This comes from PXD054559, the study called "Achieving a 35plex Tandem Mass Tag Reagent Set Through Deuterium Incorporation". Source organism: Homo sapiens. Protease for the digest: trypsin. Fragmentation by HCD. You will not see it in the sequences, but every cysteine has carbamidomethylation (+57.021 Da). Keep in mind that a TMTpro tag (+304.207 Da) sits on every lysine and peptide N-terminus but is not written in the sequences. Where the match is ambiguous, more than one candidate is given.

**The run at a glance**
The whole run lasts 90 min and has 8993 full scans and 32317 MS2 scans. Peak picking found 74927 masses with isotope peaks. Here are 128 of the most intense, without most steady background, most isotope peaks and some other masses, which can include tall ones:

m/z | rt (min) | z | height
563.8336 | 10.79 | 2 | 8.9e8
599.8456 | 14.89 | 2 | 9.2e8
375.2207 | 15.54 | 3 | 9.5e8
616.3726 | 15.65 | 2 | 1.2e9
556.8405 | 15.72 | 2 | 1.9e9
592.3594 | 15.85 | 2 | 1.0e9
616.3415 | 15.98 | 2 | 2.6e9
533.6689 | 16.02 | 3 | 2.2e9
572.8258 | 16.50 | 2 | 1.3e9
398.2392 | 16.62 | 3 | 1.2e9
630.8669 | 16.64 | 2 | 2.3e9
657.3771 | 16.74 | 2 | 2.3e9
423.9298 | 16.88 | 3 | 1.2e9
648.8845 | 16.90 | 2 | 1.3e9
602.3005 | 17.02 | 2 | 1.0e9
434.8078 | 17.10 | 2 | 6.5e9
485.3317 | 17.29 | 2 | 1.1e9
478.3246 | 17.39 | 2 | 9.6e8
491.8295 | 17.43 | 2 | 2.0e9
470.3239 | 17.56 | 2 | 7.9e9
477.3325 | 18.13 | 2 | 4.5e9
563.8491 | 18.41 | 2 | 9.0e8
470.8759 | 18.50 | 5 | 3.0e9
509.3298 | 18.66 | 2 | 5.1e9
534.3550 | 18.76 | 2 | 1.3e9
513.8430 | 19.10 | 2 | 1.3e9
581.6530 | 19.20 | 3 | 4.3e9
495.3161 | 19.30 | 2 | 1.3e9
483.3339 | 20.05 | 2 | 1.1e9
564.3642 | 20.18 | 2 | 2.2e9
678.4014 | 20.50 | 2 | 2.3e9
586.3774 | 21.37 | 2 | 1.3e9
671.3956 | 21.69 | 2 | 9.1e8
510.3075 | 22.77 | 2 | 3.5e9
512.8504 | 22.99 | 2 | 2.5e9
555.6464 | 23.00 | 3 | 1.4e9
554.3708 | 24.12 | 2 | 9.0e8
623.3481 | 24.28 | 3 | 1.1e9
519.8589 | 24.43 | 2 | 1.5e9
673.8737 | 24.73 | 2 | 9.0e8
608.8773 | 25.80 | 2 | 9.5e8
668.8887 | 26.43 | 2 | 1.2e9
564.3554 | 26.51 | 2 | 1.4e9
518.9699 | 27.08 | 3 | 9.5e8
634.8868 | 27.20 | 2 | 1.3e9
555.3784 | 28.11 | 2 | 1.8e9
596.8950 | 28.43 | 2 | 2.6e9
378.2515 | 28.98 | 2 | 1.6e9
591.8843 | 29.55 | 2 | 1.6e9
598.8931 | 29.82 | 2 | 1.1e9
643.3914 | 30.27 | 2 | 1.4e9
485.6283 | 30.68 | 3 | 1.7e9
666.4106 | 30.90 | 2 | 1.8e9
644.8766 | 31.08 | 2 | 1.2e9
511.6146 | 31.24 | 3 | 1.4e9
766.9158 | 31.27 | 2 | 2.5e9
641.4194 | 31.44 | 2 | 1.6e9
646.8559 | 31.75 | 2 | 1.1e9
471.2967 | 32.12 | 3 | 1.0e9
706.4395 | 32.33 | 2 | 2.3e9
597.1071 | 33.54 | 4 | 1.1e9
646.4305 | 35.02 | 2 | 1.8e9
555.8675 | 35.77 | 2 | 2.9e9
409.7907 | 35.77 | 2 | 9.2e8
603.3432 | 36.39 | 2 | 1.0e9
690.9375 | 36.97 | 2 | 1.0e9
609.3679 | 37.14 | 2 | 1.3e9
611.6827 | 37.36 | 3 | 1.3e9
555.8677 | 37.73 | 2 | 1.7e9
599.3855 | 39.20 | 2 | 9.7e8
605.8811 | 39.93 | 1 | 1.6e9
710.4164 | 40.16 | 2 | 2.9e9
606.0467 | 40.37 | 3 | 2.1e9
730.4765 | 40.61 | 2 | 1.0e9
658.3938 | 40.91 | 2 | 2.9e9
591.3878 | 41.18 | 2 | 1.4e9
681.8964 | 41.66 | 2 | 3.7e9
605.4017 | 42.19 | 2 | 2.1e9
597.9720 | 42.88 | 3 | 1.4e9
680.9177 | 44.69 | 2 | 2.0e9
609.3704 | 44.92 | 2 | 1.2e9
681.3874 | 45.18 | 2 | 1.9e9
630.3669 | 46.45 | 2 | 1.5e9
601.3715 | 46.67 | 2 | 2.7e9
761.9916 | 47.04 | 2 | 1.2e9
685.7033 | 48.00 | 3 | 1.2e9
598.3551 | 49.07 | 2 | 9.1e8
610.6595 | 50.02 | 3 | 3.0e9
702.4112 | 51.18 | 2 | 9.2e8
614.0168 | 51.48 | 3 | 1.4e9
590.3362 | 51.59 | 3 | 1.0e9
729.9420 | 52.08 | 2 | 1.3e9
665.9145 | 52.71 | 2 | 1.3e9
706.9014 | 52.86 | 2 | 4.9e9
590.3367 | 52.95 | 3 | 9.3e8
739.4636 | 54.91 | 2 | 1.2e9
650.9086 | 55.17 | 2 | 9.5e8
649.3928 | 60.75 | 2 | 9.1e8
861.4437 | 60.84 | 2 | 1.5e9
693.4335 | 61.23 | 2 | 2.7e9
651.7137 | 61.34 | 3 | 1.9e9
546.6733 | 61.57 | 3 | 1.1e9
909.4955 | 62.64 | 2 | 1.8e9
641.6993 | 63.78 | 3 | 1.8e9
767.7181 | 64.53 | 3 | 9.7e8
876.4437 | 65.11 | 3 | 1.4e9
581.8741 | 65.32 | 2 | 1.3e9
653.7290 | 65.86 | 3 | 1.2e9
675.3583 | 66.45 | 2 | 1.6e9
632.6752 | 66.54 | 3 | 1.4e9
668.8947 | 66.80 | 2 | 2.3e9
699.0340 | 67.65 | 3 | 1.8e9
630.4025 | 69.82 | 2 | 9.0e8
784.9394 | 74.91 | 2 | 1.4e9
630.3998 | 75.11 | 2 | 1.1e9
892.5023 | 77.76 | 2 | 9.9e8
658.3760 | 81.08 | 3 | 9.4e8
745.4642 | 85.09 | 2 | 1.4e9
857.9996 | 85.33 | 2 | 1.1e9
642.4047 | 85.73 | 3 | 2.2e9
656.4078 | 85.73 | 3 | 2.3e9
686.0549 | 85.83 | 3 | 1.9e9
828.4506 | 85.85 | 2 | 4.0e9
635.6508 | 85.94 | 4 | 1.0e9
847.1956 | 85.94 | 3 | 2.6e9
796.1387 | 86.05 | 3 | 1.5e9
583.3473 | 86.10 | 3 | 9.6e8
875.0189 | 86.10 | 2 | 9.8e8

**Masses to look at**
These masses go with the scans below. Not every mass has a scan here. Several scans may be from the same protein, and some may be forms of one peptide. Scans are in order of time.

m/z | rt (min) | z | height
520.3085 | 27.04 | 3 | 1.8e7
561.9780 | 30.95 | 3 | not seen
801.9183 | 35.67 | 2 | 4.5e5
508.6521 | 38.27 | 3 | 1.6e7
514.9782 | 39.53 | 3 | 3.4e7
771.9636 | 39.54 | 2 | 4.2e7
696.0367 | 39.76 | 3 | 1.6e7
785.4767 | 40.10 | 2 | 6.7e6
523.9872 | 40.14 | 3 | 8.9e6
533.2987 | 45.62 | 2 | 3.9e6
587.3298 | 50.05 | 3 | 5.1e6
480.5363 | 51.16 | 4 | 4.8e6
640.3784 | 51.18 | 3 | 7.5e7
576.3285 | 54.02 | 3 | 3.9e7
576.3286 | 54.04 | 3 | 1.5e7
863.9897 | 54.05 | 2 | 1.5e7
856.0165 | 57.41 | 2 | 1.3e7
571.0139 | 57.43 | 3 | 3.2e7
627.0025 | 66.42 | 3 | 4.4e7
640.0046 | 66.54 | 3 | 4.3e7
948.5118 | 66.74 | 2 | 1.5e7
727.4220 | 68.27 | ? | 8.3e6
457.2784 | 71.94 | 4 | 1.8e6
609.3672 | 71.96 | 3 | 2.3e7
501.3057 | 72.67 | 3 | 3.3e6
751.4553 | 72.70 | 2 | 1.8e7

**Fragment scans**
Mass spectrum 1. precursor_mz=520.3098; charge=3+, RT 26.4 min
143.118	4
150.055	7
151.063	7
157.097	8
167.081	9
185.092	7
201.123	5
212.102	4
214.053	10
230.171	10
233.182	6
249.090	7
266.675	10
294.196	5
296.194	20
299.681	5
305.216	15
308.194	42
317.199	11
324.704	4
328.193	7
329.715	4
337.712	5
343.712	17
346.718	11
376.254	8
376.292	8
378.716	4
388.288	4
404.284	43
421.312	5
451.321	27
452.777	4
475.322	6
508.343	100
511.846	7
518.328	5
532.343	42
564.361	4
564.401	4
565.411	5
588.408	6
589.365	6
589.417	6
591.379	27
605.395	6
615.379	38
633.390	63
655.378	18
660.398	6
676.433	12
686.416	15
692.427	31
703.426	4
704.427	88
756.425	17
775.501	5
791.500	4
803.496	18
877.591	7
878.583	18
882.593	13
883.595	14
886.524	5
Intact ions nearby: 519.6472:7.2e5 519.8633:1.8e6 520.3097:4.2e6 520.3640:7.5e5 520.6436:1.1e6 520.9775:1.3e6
Putative IDs:
1) VQTAVTM(ox)GK 99%
From: Charged multivesicular body protein 1b (CHMP1B, Q7LBR1)
Peaks accounted for: 201.12 internal VT; 249.09 internal TM(ox); 296.19 y3-CH4SO++; 305.22 tag ion; 328.19 y3++; 346.72 y4-CH4SO++; 376.29 a1+; 378.72 y4++; 404.28 b1+; 451.32 y1+; 508.34 y2+; 532.34 b2+; 591.38 y3-CH4SO+; 605.40 a3+; 615.38 b3-H2O+; 633.39 b3+; 655.38 y3+; 676.43 a4+; 686.42 b4-H2O+; 692.43 y4-CH4SO+; 704.43 b4+; 756.43 y4+; 775.50 a5+; 791.50 y5-CH4SO+; 803.50 b5+

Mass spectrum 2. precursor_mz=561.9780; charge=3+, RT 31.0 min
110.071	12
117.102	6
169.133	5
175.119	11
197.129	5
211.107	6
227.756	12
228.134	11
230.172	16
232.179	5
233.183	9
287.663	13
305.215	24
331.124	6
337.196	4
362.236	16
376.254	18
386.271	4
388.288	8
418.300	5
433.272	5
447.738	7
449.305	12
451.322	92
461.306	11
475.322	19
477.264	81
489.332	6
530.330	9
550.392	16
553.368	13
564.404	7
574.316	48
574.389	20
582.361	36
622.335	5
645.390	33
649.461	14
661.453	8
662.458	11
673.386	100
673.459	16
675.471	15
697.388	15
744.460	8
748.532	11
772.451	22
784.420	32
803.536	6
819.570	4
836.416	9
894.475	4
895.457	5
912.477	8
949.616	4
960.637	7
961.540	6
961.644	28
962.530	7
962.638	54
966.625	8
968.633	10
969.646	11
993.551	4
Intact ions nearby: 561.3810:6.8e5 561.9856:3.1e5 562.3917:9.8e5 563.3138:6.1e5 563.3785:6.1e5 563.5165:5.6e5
Putative IDs:
1) GDPVVQSDMK 99%
From: Heat shock 70 kDa protein 1A (HSPA1A, P0DMV8)
Peaks accounted for: 169.13 internal PV-CO; 197.13 internal PV; 228.13 internal VQ; 305.22 tag ion; 331.12 internal QSD; 362.24 b1+; 447.74 y5-H2O++; 451.32 y1+; 477.26 b2+; 574.32 b3+; 582.36 y2+; 645.39 a4+; 673.39 b4+; 697.39 y3+; 744.46 a5+; 772.45 b5+; 784.42 y4+; 894.48 y5-H2O+; 895.46 y5-NH3+; 912.48 y5+

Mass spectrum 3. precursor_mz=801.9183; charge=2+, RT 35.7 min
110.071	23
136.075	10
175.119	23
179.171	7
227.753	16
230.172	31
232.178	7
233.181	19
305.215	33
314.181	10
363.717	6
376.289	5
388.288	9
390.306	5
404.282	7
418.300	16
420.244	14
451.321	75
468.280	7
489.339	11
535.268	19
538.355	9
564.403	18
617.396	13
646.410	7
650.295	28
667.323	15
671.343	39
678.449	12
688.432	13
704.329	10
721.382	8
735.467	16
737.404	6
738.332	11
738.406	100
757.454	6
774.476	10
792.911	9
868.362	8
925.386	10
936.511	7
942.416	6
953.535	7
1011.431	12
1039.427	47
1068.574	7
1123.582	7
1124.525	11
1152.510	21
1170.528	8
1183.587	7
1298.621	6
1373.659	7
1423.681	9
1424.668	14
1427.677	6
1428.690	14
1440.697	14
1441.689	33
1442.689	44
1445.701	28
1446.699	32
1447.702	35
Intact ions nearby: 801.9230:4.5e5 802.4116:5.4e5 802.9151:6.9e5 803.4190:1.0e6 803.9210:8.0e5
Putative IDs:
1) DDDW(diox)GNIK 90%
From: Ubiquitin carboxyl-terminal hydrolase 14 (USP14, P54578)
Peaks accounted for: 305.22 tag ion; 420.24 b1+; 451.32 y1+; 535.27 b2+; 564.40 y2+; 650.30 b3+; 678.45 y3+; 735.47 y4+; 792.91 precursor-H2O++; 868.36 b4+; 925.39 b5+; 936.51 y5-NH3+; 953.54 y5+; 1011.43 a6+; 1039.43 b6+; 1152.51 b7+; 1183.59 y7+

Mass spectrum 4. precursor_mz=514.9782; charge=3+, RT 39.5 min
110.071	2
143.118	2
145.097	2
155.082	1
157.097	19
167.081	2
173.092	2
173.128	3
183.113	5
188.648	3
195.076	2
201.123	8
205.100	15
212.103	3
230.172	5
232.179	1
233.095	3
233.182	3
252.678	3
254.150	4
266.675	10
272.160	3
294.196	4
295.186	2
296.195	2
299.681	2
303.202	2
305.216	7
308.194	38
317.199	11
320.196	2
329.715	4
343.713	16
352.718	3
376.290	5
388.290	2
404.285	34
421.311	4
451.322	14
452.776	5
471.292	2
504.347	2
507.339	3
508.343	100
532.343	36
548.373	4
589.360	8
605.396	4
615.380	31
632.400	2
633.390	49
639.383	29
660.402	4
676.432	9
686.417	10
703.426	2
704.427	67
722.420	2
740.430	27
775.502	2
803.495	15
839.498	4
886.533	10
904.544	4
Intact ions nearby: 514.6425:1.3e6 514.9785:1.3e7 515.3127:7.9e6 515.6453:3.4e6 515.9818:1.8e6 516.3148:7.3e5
Relative to scan 1, the neutral mass is about 15.99 Da lighter. Recurring here: scan 1's b1+, b2+, b3+, b4+, b5+, y1+ and y2+. Moved by the same mass, divided by the ion's charge: that scan's y3+ to 639.38, y3++ to 320.20, y4+ to 740.43.
Putative IDs:
1) VQTAVTMGK 99%
From: Charged multivesicular body protein 1b (CHMP1B, Q7LBR1)
Peaks accounted for: 145.10 internal TA-CO; 155.08 internal TA-H2O; 173.09 internal TA; 173.13 internal VT-CO; 183.11 internal VT-H2O; 201.12 internal VT; 205.10 internal TM-CO; 233.10 internal TM; 254.15 internal TAV-H2O; 272.16 internal TAV; 305.22 tag ion; 320.20 y3++; 376.29 a1+; 404.29 b1+; 451.32 y1+; 504.35 a2+; 508.34 y2+; 532.34 b2+; 605.40 a3+; 615.38 b3-H2O+; 633.39 b3+; 639.38 y3+; 676.43 a4+; 686.42 b4-H2O+; 704.43 b4+; 722.42 y4-H2O+; 740.43 y4+; 775.50 a5+; 803.50 b5+; 839.50 y5+; 886.53 b6-H2O+; 904.54 b6+

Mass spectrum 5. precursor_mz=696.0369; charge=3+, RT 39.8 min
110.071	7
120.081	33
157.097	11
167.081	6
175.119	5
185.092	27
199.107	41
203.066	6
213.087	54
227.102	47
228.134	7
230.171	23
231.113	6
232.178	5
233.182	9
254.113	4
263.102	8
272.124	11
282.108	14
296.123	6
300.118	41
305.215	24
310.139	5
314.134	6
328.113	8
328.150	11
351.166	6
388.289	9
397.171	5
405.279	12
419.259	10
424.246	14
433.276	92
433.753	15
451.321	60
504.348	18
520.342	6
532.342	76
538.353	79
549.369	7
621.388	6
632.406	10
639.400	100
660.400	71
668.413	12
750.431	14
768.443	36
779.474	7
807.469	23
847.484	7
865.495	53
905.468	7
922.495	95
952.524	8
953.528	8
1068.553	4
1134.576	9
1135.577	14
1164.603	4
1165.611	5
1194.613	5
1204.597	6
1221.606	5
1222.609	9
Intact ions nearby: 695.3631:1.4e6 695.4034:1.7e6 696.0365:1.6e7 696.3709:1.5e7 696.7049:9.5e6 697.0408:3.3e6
Putative IDs:
1) QVQFDPDSPETSK 99%
From: Mitogen-activated protein kinase kinase kinase 3 (MAP3K3, Q99759) (or a close relative)
Peaks accounted for: 120.08 imm(F); 157.10 internal SP-CO; 167.08 internal SP-H2O; 185.09 internal SP; 199.11 internal PE-CO; 203.07 internal DS; 213.09 internal DP; 227.10 internal PE; 228.13 internal VQ; 263.10 internal FD; 282.11 internal PDS-H2O; 296.12 internal SPE-H2O; 300.12 internal PDS; 305.22 tag ion; 310.14 internal PET-H2O; 314.13 internal SPE; 328.11 internal DPD; 328.15 internal PET; 397.17 internal PDSP; 405.28 a1+; 424.25 y5-H2O++; 433.28 b1+; 451.32 y1+; 504.35 a2+; 520.34 y2-H2O+; 532.34 b2+; 538.35 y2+; 621.39 y3-H2O+; 632.41 a3+; 639.40 y3+; 660.40 b3+; 750.43 y4-H2O+; 768.44 y4+; 779.47 a4+; 807.47 b4+; 847.48 y5-H2O+; 865.50 y5+; 905.47 b5-NH3+; 922.50 b5+; 952.52 y6+; 953.53 y6+ M+1; 1134.58 b7+; 1164.60 y8+; 1165.61 y8+ M+1; 1221.61 b8+

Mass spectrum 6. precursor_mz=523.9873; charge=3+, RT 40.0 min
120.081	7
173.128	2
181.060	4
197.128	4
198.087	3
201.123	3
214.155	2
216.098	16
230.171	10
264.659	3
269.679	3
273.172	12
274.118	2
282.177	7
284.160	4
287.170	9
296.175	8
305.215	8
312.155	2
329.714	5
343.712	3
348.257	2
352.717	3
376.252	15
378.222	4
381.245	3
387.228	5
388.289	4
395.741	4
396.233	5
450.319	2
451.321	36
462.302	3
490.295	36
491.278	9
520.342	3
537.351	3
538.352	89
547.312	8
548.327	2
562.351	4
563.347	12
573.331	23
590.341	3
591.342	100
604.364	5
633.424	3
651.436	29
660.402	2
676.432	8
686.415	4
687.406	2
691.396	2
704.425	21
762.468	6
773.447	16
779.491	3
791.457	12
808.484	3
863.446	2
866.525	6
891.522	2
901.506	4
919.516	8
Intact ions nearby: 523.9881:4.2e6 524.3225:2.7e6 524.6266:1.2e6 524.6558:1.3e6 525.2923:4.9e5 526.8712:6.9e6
Putative IDs:
1) ANTLSQLSK 99%
From: Ras GTPase-activating-like protein IQGAP2 (IQGAP2, Q13576)
Peaks accounted for: 173.13 internal LS-CO; 198.09 internal NT-H2O; 201.12 internal LS; 216.10 internal NT; 269.68 y2++; 305.22 tag ion; 348.26 a1+; 376.25 b1+; 381.25 y4-H2O++; 451.32 y1+; 462.30 a2+; 490.30 b2+; 520.34 y2-H2O+; 538.35 y2+; 563.35 a3+; 573.33 b3-H2O+; 591.34 b3+; 633.42 y3-H2O+; 651.44 y3+; 676.43 a4+; 686.42 b4-H2O+; 687.41 b4-NH3+; 704.43 b4+; 762.47 y4-NH3+; 773.45 b5-H2O+; 779.49 y4+; 791.46 b5+; 866.53 y5+; 891.52 a6+; 901.51 b6-H2O+; 919.52 b6+

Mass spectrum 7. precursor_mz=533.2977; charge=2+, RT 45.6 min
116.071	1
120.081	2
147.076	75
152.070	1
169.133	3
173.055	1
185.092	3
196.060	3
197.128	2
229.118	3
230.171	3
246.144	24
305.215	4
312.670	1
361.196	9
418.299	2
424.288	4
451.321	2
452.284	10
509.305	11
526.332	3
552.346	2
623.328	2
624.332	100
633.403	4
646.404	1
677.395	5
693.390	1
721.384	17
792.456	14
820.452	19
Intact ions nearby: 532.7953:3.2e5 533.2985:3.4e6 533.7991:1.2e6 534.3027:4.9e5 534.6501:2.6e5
Putative IDs:
1) FGDPVVQ 99%
From: Heat shock 70 kDa protein 1A (HSPA1A, P0DMV8)
Peaks accounted for: 120.08 imm(F); 147.08 y1+; 169.13 internal PV-CO; 173.06 internal GD; 197.13 internal PV; 229.12 y2-NH3+; 246.14 y2+; 305.22 tag ion; 424.29 a1+; 452.28 b1+; 509.31 b2+; 624.33 b3+; 693.39 a4+; 721.38 b4+; 792.46 a5+; 820.45 b5+

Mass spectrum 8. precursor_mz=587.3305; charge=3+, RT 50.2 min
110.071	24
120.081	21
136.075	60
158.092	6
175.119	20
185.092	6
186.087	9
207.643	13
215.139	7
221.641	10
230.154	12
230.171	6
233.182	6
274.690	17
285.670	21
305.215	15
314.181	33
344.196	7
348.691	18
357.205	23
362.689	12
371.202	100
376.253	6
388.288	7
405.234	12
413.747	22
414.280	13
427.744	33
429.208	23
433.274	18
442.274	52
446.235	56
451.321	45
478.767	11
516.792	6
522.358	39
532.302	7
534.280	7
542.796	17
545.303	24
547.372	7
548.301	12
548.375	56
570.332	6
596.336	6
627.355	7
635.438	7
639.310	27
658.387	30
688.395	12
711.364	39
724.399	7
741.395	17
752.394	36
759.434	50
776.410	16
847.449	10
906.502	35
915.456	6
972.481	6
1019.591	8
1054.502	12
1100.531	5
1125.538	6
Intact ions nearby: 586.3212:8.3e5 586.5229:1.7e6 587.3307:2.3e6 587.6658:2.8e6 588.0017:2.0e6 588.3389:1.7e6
Putative IDs:
1) HQGNLFTLVPSSR 99%
From: Mitogen-activated protein kinase kinase kinase 3 (MAP3K3, Q99759)
Peaks accounted for: 110.07 imm(H); 120.08 imm(F); 158.09 y1-NH3+; 175.12 y1+; 185.09 internal PS; 186.09 internal QG; 215.14 internal TL; 221.64 b1++; 285.67 b2++; 305.22 tag ion; 314.18 b3++; 362.69 b4-NH3++; 371.20 b4++; 414.28 a1+; 427.74 b5++; 429.21 y4-NH3+; 442.27 b1+; 446.24 y4+; 542.80 b7-H2O++; 545.30 y5+; 570.33 b2+; 627.36 b3+; 658.39 y6+; 741.40 b4+; 759.43 y7+; 906.50 y8+; 1019.59 y9+

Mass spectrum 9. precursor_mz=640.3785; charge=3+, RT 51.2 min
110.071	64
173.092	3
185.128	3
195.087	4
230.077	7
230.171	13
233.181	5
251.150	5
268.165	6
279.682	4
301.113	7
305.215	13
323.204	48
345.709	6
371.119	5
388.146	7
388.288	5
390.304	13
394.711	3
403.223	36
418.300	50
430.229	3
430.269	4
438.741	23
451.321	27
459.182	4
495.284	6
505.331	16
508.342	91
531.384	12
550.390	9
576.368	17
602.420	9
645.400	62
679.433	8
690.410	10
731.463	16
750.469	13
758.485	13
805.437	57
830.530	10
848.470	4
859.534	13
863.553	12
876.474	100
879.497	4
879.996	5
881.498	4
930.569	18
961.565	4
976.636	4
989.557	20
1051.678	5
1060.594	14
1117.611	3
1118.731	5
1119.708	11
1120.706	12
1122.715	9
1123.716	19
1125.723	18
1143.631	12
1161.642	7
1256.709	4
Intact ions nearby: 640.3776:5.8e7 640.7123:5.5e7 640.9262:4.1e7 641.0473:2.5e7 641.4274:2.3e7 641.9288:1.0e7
Putative IDs:
1) ISANDAIATLHGK 99%
From: RNA-binding protein 45 (RBM45, Q8IUH3)
Peaks accounted for: 110.07 imm(H); 173.09 internal AT; 185.13 internal AI; 195.09 internal HG; 230.08 internal ND; 251.15 internal LH; 301.11 internal AND; 305.22 tag ion; 323.20 y3++; 388.15 internal SAND; 390.30 a1+; 418.30 b1+; 430.27 y5++; 451.32 y1+; 505.33 b2+; 508.34 y2+; 576.37 b3+; 645.40 y3+; 690.41 b4+; 758.49 y4+; 805.44 b5+; 859.53 y5+; 876.47 b6+; 930.57 y6+; 961.57 a7+; 989.56 b7+; 1060.59 b8+; 1143.63 b9-H2O+; 1161.64 b9+; 1256.71 b10-H2O+

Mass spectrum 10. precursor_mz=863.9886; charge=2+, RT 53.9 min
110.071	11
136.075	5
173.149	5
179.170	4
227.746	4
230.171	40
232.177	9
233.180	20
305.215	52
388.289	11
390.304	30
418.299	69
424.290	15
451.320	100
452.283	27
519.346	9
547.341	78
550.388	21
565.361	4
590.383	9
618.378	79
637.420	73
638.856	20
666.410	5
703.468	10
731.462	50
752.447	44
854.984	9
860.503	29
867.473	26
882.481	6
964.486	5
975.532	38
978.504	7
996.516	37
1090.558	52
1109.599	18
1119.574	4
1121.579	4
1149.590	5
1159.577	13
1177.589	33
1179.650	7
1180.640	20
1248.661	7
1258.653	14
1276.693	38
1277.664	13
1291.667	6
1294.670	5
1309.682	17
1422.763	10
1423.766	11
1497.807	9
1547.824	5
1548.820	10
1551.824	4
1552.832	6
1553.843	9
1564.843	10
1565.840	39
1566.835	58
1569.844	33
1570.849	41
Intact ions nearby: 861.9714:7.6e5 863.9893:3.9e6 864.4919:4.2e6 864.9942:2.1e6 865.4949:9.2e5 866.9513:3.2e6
Putative IDs:
1) LEAIEDDSVK 99%
From: Ubiquitin carboxyl-terminal hydrolase 14 (USP14, P54578)
Peaks accounted for: 305.22 tag ion; 390.30 a1+; 418.30 b1+; 451.32 y1+; 519.35 a2+; 547.34 b2+; 550.39 y2+; 590.38 a3+; 618.38 b3+; 637.42 y3+; 703.47 a4+; 731.46 b4+; 752.45 y4+; 854.98 precursor-H2O++; 860.50 b5+; 867.47 y5+; 975.53 b6+; 978.50 y6-H2O+; 996.52 y6+; 1090.56 b7+; 1109.60 y7+; 1149.59 a8+; 1159.58 b8-H2O+; 1177.59 b8+; 1180.64 y8+; 1258.65 b9-H2O+; 1291.67 y9-H2O+; 1309.68 y9+

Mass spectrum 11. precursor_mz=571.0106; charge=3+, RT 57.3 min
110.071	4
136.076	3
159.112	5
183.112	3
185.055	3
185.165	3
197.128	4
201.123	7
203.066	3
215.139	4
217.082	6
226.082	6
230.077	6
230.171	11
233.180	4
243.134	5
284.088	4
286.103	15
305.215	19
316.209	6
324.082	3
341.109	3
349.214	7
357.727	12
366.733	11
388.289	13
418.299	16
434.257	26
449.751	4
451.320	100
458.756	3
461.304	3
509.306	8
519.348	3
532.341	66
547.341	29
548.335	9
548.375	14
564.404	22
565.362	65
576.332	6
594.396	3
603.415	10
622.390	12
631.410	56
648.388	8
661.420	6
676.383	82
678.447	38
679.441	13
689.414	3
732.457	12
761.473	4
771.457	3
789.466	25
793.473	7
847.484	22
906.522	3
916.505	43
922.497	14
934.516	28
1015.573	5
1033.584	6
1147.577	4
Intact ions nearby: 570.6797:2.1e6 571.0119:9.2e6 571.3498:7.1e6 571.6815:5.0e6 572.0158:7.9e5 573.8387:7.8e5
Putative IDs:
1) LNVTDSVINK 99%
From: Serine/threonine-protein kinase RIO1 (RIOK1, Q9BRS2)
Peaks accounted for: 183.11 internal VT-H2O; 185.06 internal DS-H2O; 201.12 internal VT; 203.07 internal DS; 217.08 internal TD; 305.22 tag ion; 418.30 b1+; 451.32 y1+; 532.34 b2+; 548.34 y2-NH3+; 565.36 y2+; 603.42 a3+; 631.41 b3+; 661.42 y3-NH3+; 678.45 y3+; 732.46 b4+; 847.48 b5+; 906.52 a6+; 916.51 b6-H2O+; 934.52 b6+; 1015.57 b7-H2O+; 1033.58 b7+

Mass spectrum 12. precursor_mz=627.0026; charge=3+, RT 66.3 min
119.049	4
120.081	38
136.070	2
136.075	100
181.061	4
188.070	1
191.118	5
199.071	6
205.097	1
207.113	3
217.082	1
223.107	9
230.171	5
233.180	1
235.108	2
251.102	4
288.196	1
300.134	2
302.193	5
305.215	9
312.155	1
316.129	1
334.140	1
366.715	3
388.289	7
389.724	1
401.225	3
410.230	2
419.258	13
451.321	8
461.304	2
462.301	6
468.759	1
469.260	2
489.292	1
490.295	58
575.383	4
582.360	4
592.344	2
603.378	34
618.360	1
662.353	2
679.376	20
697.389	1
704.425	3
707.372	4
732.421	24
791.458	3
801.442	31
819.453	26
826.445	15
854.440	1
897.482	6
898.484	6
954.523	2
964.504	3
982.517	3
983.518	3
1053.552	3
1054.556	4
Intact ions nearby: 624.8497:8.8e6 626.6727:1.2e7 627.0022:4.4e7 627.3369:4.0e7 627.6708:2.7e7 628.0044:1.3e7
Putative IDs:
1) NALESYAFN(-nh3)MK 75%
From: Heat shock 70 kDa protein 1A (HSPA1A, P0DMV8) (or a close relative), if the peptide is right
Peaks accounted for: 120.08 imm(F); 136.08 imm(Y); 199.07 internal ES-H2O; 207.11 internal YA-CO; 217.08 internal ES; 223.11 internal SY-CO; 235.11 internal YA; 251.10 internal SY; 305.22 tag ion; 316.13 internal AFN(-nh3); 419.26 b1+; 451.32 y1+; 462.30 a2+; 490.30 b2+; 575.38 a3+; 582.36 y2+; 603.38 b3+; 662.35 y3-NH3+; 679.38 y3+; 704.43 a4+; 732.42 b4+; 791.46 a5+; 801.44 b5-H2O+; 819.45 b5+; 826.45 y4+; 897.48 y5+; 898.48 y5+ M+1; 954.52 a6+; 964.50 b6-H2O+; 982.52 b6+; 983.52 b6+ M+1; 1053.55 b7+; 1054.56 b7+ M+1

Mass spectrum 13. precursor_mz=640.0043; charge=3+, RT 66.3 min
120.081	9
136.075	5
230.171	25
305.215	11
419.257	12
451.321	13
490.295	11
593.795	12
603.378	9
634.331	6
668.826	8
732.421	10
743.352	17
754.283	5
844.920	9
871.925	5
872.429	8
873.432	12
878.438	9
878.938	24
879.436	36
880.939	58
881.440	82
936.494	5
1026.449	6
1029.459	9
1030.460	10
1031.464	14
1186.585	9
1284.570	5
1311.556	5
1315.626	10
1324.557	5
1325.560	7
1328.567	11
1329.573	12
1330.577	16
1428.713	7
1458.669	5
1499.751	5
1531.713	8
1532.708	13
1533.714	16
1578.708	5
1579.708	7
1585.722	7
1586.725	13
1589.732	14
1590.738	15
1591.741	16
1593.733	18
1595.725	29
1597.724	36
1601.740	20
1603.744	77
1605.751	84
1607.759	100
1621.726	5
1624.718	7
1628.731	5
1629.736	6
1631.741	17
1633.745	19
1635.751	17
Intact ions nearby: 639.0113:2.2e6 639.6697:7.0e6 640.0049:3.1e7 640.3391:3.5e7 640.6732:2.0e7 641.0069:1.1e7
Putative IDs: unidentified

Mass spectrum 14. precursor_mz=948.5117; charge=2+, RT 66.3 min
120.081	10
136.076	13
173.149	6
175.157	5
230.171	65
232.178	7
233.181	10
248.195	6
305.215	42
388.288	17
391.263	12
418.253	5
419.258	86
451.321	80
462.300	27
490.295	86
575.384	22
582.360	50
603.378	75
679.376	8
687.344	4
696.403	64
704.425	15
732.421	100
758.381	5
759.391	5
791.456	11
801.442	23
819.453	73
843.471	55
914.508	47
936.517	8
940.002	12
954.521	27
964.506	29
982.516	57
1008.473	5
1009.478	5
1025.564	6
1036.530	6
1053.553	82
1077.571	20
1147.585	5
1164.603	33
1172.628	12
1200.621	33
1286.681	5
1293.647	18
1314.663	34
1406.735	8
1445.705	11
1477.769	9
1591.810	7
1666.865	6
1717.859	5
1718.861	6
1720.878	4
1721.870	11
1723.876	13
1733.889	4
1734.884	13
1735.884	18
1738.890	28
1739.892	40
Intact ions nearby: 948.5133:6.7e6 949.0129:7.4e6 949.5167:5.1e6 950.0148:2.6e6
Putative IDs:
1) NALESYAFNMK 99%
From: Heat shock 70 kDa protein 1A (HSPA1A, P0DMV8) (or a close relative)
Peaks accounted for: 120.08 imm(F); 136.08 imm(Y); 305.22 tag ion; 391.26 a1+; 419.26 b1+; 451.32 y1+; 462.30 a2+; 490.30 b2+; 575.38 a3+; 582.36 y2+; 603.38 b3+; 679.38 y3-NH3+; 696.40 y3+; 704.43 a4+; 732.42 b4+; 791.46 a5+; 801.44 b5-H2O+; 819.45 b5+; 843.47 y4+; 914.51 y5+; 940.00 precursor-NH3++; 954.52 a6+; 964.51 b6-H2O+; 982.52 b6+; 1025.56 a7+; 1036.53 b7-NH3+; 1053.55 b7+; 1077.57 y6+; 1147.59 y7-NH3+; 1164.60 y7+; 1172.63 a8+; 1200.62 b8+; 1293.65 y8+; 1314.66 b9+; 1406.74 y9+; 1445.71 b10+; 1477.77 y10+

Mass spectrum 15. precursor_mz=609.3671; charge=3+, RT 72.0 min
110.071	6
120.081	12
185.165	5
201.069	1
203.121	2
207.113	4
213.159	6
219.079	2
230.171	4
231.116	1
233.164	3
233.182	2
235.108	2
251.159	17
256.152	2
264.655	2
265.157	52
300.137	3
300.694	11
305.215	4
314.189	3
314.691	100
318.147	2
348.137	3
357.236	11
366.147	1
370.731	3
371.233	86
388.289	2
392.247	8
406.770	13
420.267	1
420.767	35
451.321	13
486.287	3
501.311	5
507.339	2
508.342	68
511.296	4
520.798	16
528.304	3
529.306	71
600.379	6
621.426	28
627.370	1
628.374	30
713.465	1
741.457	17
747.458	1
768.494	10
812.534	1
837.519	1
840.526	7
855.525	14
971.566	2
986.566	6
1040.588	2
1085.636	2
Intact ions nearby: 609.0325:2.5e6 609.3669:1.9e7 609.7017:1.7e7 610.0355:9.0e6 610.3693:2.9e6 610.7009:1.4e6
Putative IDs:
1) SHVLVMSFIGK 99%
From: Serine/threonine-protein kinase RIO1 (RIOK1, Q9BRS2)
Peaks accounted for: 110.07 imm(H); 120.08 imm(F); 185.17 internal VL-CO; 201.07 internal MS-H2O; 203.12 internal VM-CO; 207.11 internal SF-CO; 213.16 internal VL; 219.08 internal MS; 231.12 internal VM; 235.11 internal SF; 256.15 b2-H2O++; 265.16 b2++; 300.14 internal VMS-H2O; 305.22 tag ion; 314.69 b3++; 318.15 internal VMS; 348.14 internal MSF-H2O; 366.15 internal MSF; 371.23 b4++; 392.25 b1+; 420.77 b5++; 451.32 y1+; 486.29 b6++; 501.31 a2+; 508.34 y2+; 511.30 b2-H2O+; 520.80 b7-H2O++; 529.31 b2+; 600.38 a3+; 621.43 y3+; 628.37 b3+; 713.47 a4+; 741.46 b4+; 768.49 y4+; 812.53 a5+; 837.52 y5-H2O+; 840.53 b5+; 855.53 y5+; 971.57 b6+; 986.57 y6+; 1040.59 b7-H2O+; 1085.64 y7+

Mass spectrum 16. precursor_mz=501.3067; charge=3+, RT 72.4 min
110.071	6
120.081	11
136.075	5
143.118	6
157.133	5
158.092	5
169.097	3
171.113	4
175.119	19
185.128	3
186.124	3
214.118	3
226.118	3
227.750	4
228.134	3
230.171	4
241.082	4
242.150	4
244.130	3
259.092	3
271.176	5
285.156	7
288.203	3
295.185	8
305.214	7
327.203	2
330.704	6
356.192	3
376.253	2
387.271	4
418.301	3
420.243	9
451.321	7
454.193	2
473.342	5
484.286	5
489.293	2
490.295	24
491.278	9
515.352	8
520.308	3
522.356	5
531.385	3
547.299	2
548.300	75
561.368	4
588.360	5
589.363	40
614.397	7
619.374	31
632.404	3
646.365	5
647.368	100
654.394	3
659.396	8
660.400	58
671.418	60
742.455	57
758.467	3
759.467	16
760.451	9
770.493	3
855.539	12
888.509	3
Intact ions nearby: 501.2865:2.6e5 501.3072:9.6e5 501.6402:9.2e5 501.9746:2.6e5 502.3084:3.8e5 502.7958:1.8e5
Putative IDs:
1) DAGVIAGLNVLR 99%
From: Heat shock 70 kDa protein 1A (HSPA1A, P0DMV8) (or a close relative)
Peaks accounted for: 143.12 internal GL-CO; 157.13 internal IA-CO; 158.09 y1-NH3+; 171.11 internal GL; 175.12 y1+; 185.13 internal IA; 186.12 internal NV-CO; 214.12 internal NV; 228.13 internal LN; 242.15 internal IAG; 271.18 y2-NH3+; 285.16 internal GLN; 288.20 y2+; 305.21 tag ion; 327.20 internal LNV; 356.19 internal AGLN; 387.27 y3+; 420.24 b1+; 484.29 y4-NH3+; 491.28 b2+; 520.31 a3+; 548.30 b3+; 614.40 y5+; 619.37 a4+; 647.37 b4+; 654.39 y6-NH3+; 671.42 y6+; 742.46 y7+; 760.45 b5+; 855.54 y8+; 888.51 b7+

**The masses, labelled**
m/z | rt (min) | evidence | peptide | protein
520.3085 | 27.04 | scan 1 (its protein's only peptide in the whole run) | VQTAVTM(ox)GK | CHMP1B (rests on one peptide)
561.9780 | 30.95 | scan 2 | GDPVVQSDMK | HSPA1A
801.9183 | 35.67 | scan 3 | DDDW(diox)GNIK | USP14
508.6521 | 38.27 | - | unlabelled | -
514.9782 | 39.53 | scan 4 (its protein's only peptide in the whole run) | VQTAVTMGK | CHMP1B (rests on one peptide)
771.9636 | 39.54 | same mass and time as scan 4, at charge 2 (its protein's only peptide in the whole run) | VQTAVTMGK | CHMP1B (rests on one peptide)
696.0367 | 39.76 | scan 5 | QVQFDPDSPETSK | MAP3K3 (or a close relative)
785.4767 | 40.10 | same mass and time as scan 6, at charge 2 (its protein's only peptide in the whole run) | ANTLSQLSK | IQGAP2 (rests on one peptide)
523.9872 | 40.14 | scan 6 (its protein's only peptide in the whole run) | ANTLSQLSK | IQGAP2 (rests on one peptide)
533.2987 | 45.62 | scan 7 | FGDPVVQ | HSPA1A
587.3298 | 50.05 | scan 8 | HQGNLFTLVPSSR | MAP3K3
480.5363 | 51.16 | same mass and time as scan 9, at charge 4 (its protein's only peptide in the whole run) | ISANDAIATLHGK | RBM45 (rests on one peptide)
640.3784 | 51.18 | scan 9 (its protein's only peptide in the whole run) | ISANDAIATLHGK | RBM45 (rests on one peptide)
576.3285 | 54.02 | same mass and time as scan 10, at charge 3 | LEAIEDDSVK | USP14
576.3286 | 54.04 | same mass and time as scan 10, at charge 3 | LEAIEDDSVK | USP14
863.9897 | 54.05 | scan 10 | LEAIEDDSVK | USP14
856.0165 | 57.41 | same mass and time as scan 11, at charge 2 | LNVTDSVINK | RIOK1
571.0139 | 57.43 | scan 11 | LNVTDSVINK | RIOK1
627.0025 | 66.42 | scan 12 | NALESYAFN(-nh3)MK (uncertain) | HSPA1A (or a close relative), if the peptide is right
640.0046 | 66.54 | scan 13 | unlabelled | -
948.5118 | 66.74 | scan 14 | NALESYAFNMK | HSPA1A (or a close relative)
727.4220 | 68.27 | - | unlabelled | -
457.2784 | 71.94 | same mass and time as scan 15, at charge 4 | SHVLVMSFIGK | RIOK1
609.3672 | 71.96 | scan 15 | SHVLVMSFIGK | RIOK1
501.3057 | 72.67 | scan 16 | DAGVIAGLNVLR | HSPA1A (or a close relative)
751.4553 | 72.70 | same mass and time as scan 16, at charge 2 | DAGVIAGLNVLR | HSPA1A (or a close relative)

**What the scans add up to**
- Scans 2, 7, 14 and 16: 4 peptides of Heat shock 70 kDa protein 1A (HSPA1A, P0DMV8). These scans cover residues 78-88, 160-171 and 540-550 of its 641 residues. 2 of the peptides could also come from a close relative. Scan 12 may belong here too.
- Scans 3 and 10: 2 peptides of Ubiquitin carboxyl-terminal hydrolase 14 (USP14, P54578). These scans cover residues 55-62 and 215-224 of its 494 residues.
- Scans 5 and 8: 2 peptides of Mitogen-activated protein kinase kinase kinase 3 (MAP3K3, Q99759). These scans cover residues 301-313 and 392-404 of its 626 residues. 1 of the peptides could also come from a close relative.
- Scans 11 and 15: 2 peptides of Serine/threonine-protein kinase RIO1 (RIOK1, Q9BRS2). These scans cover residues 125-134 and 272-282 of its 568 residues.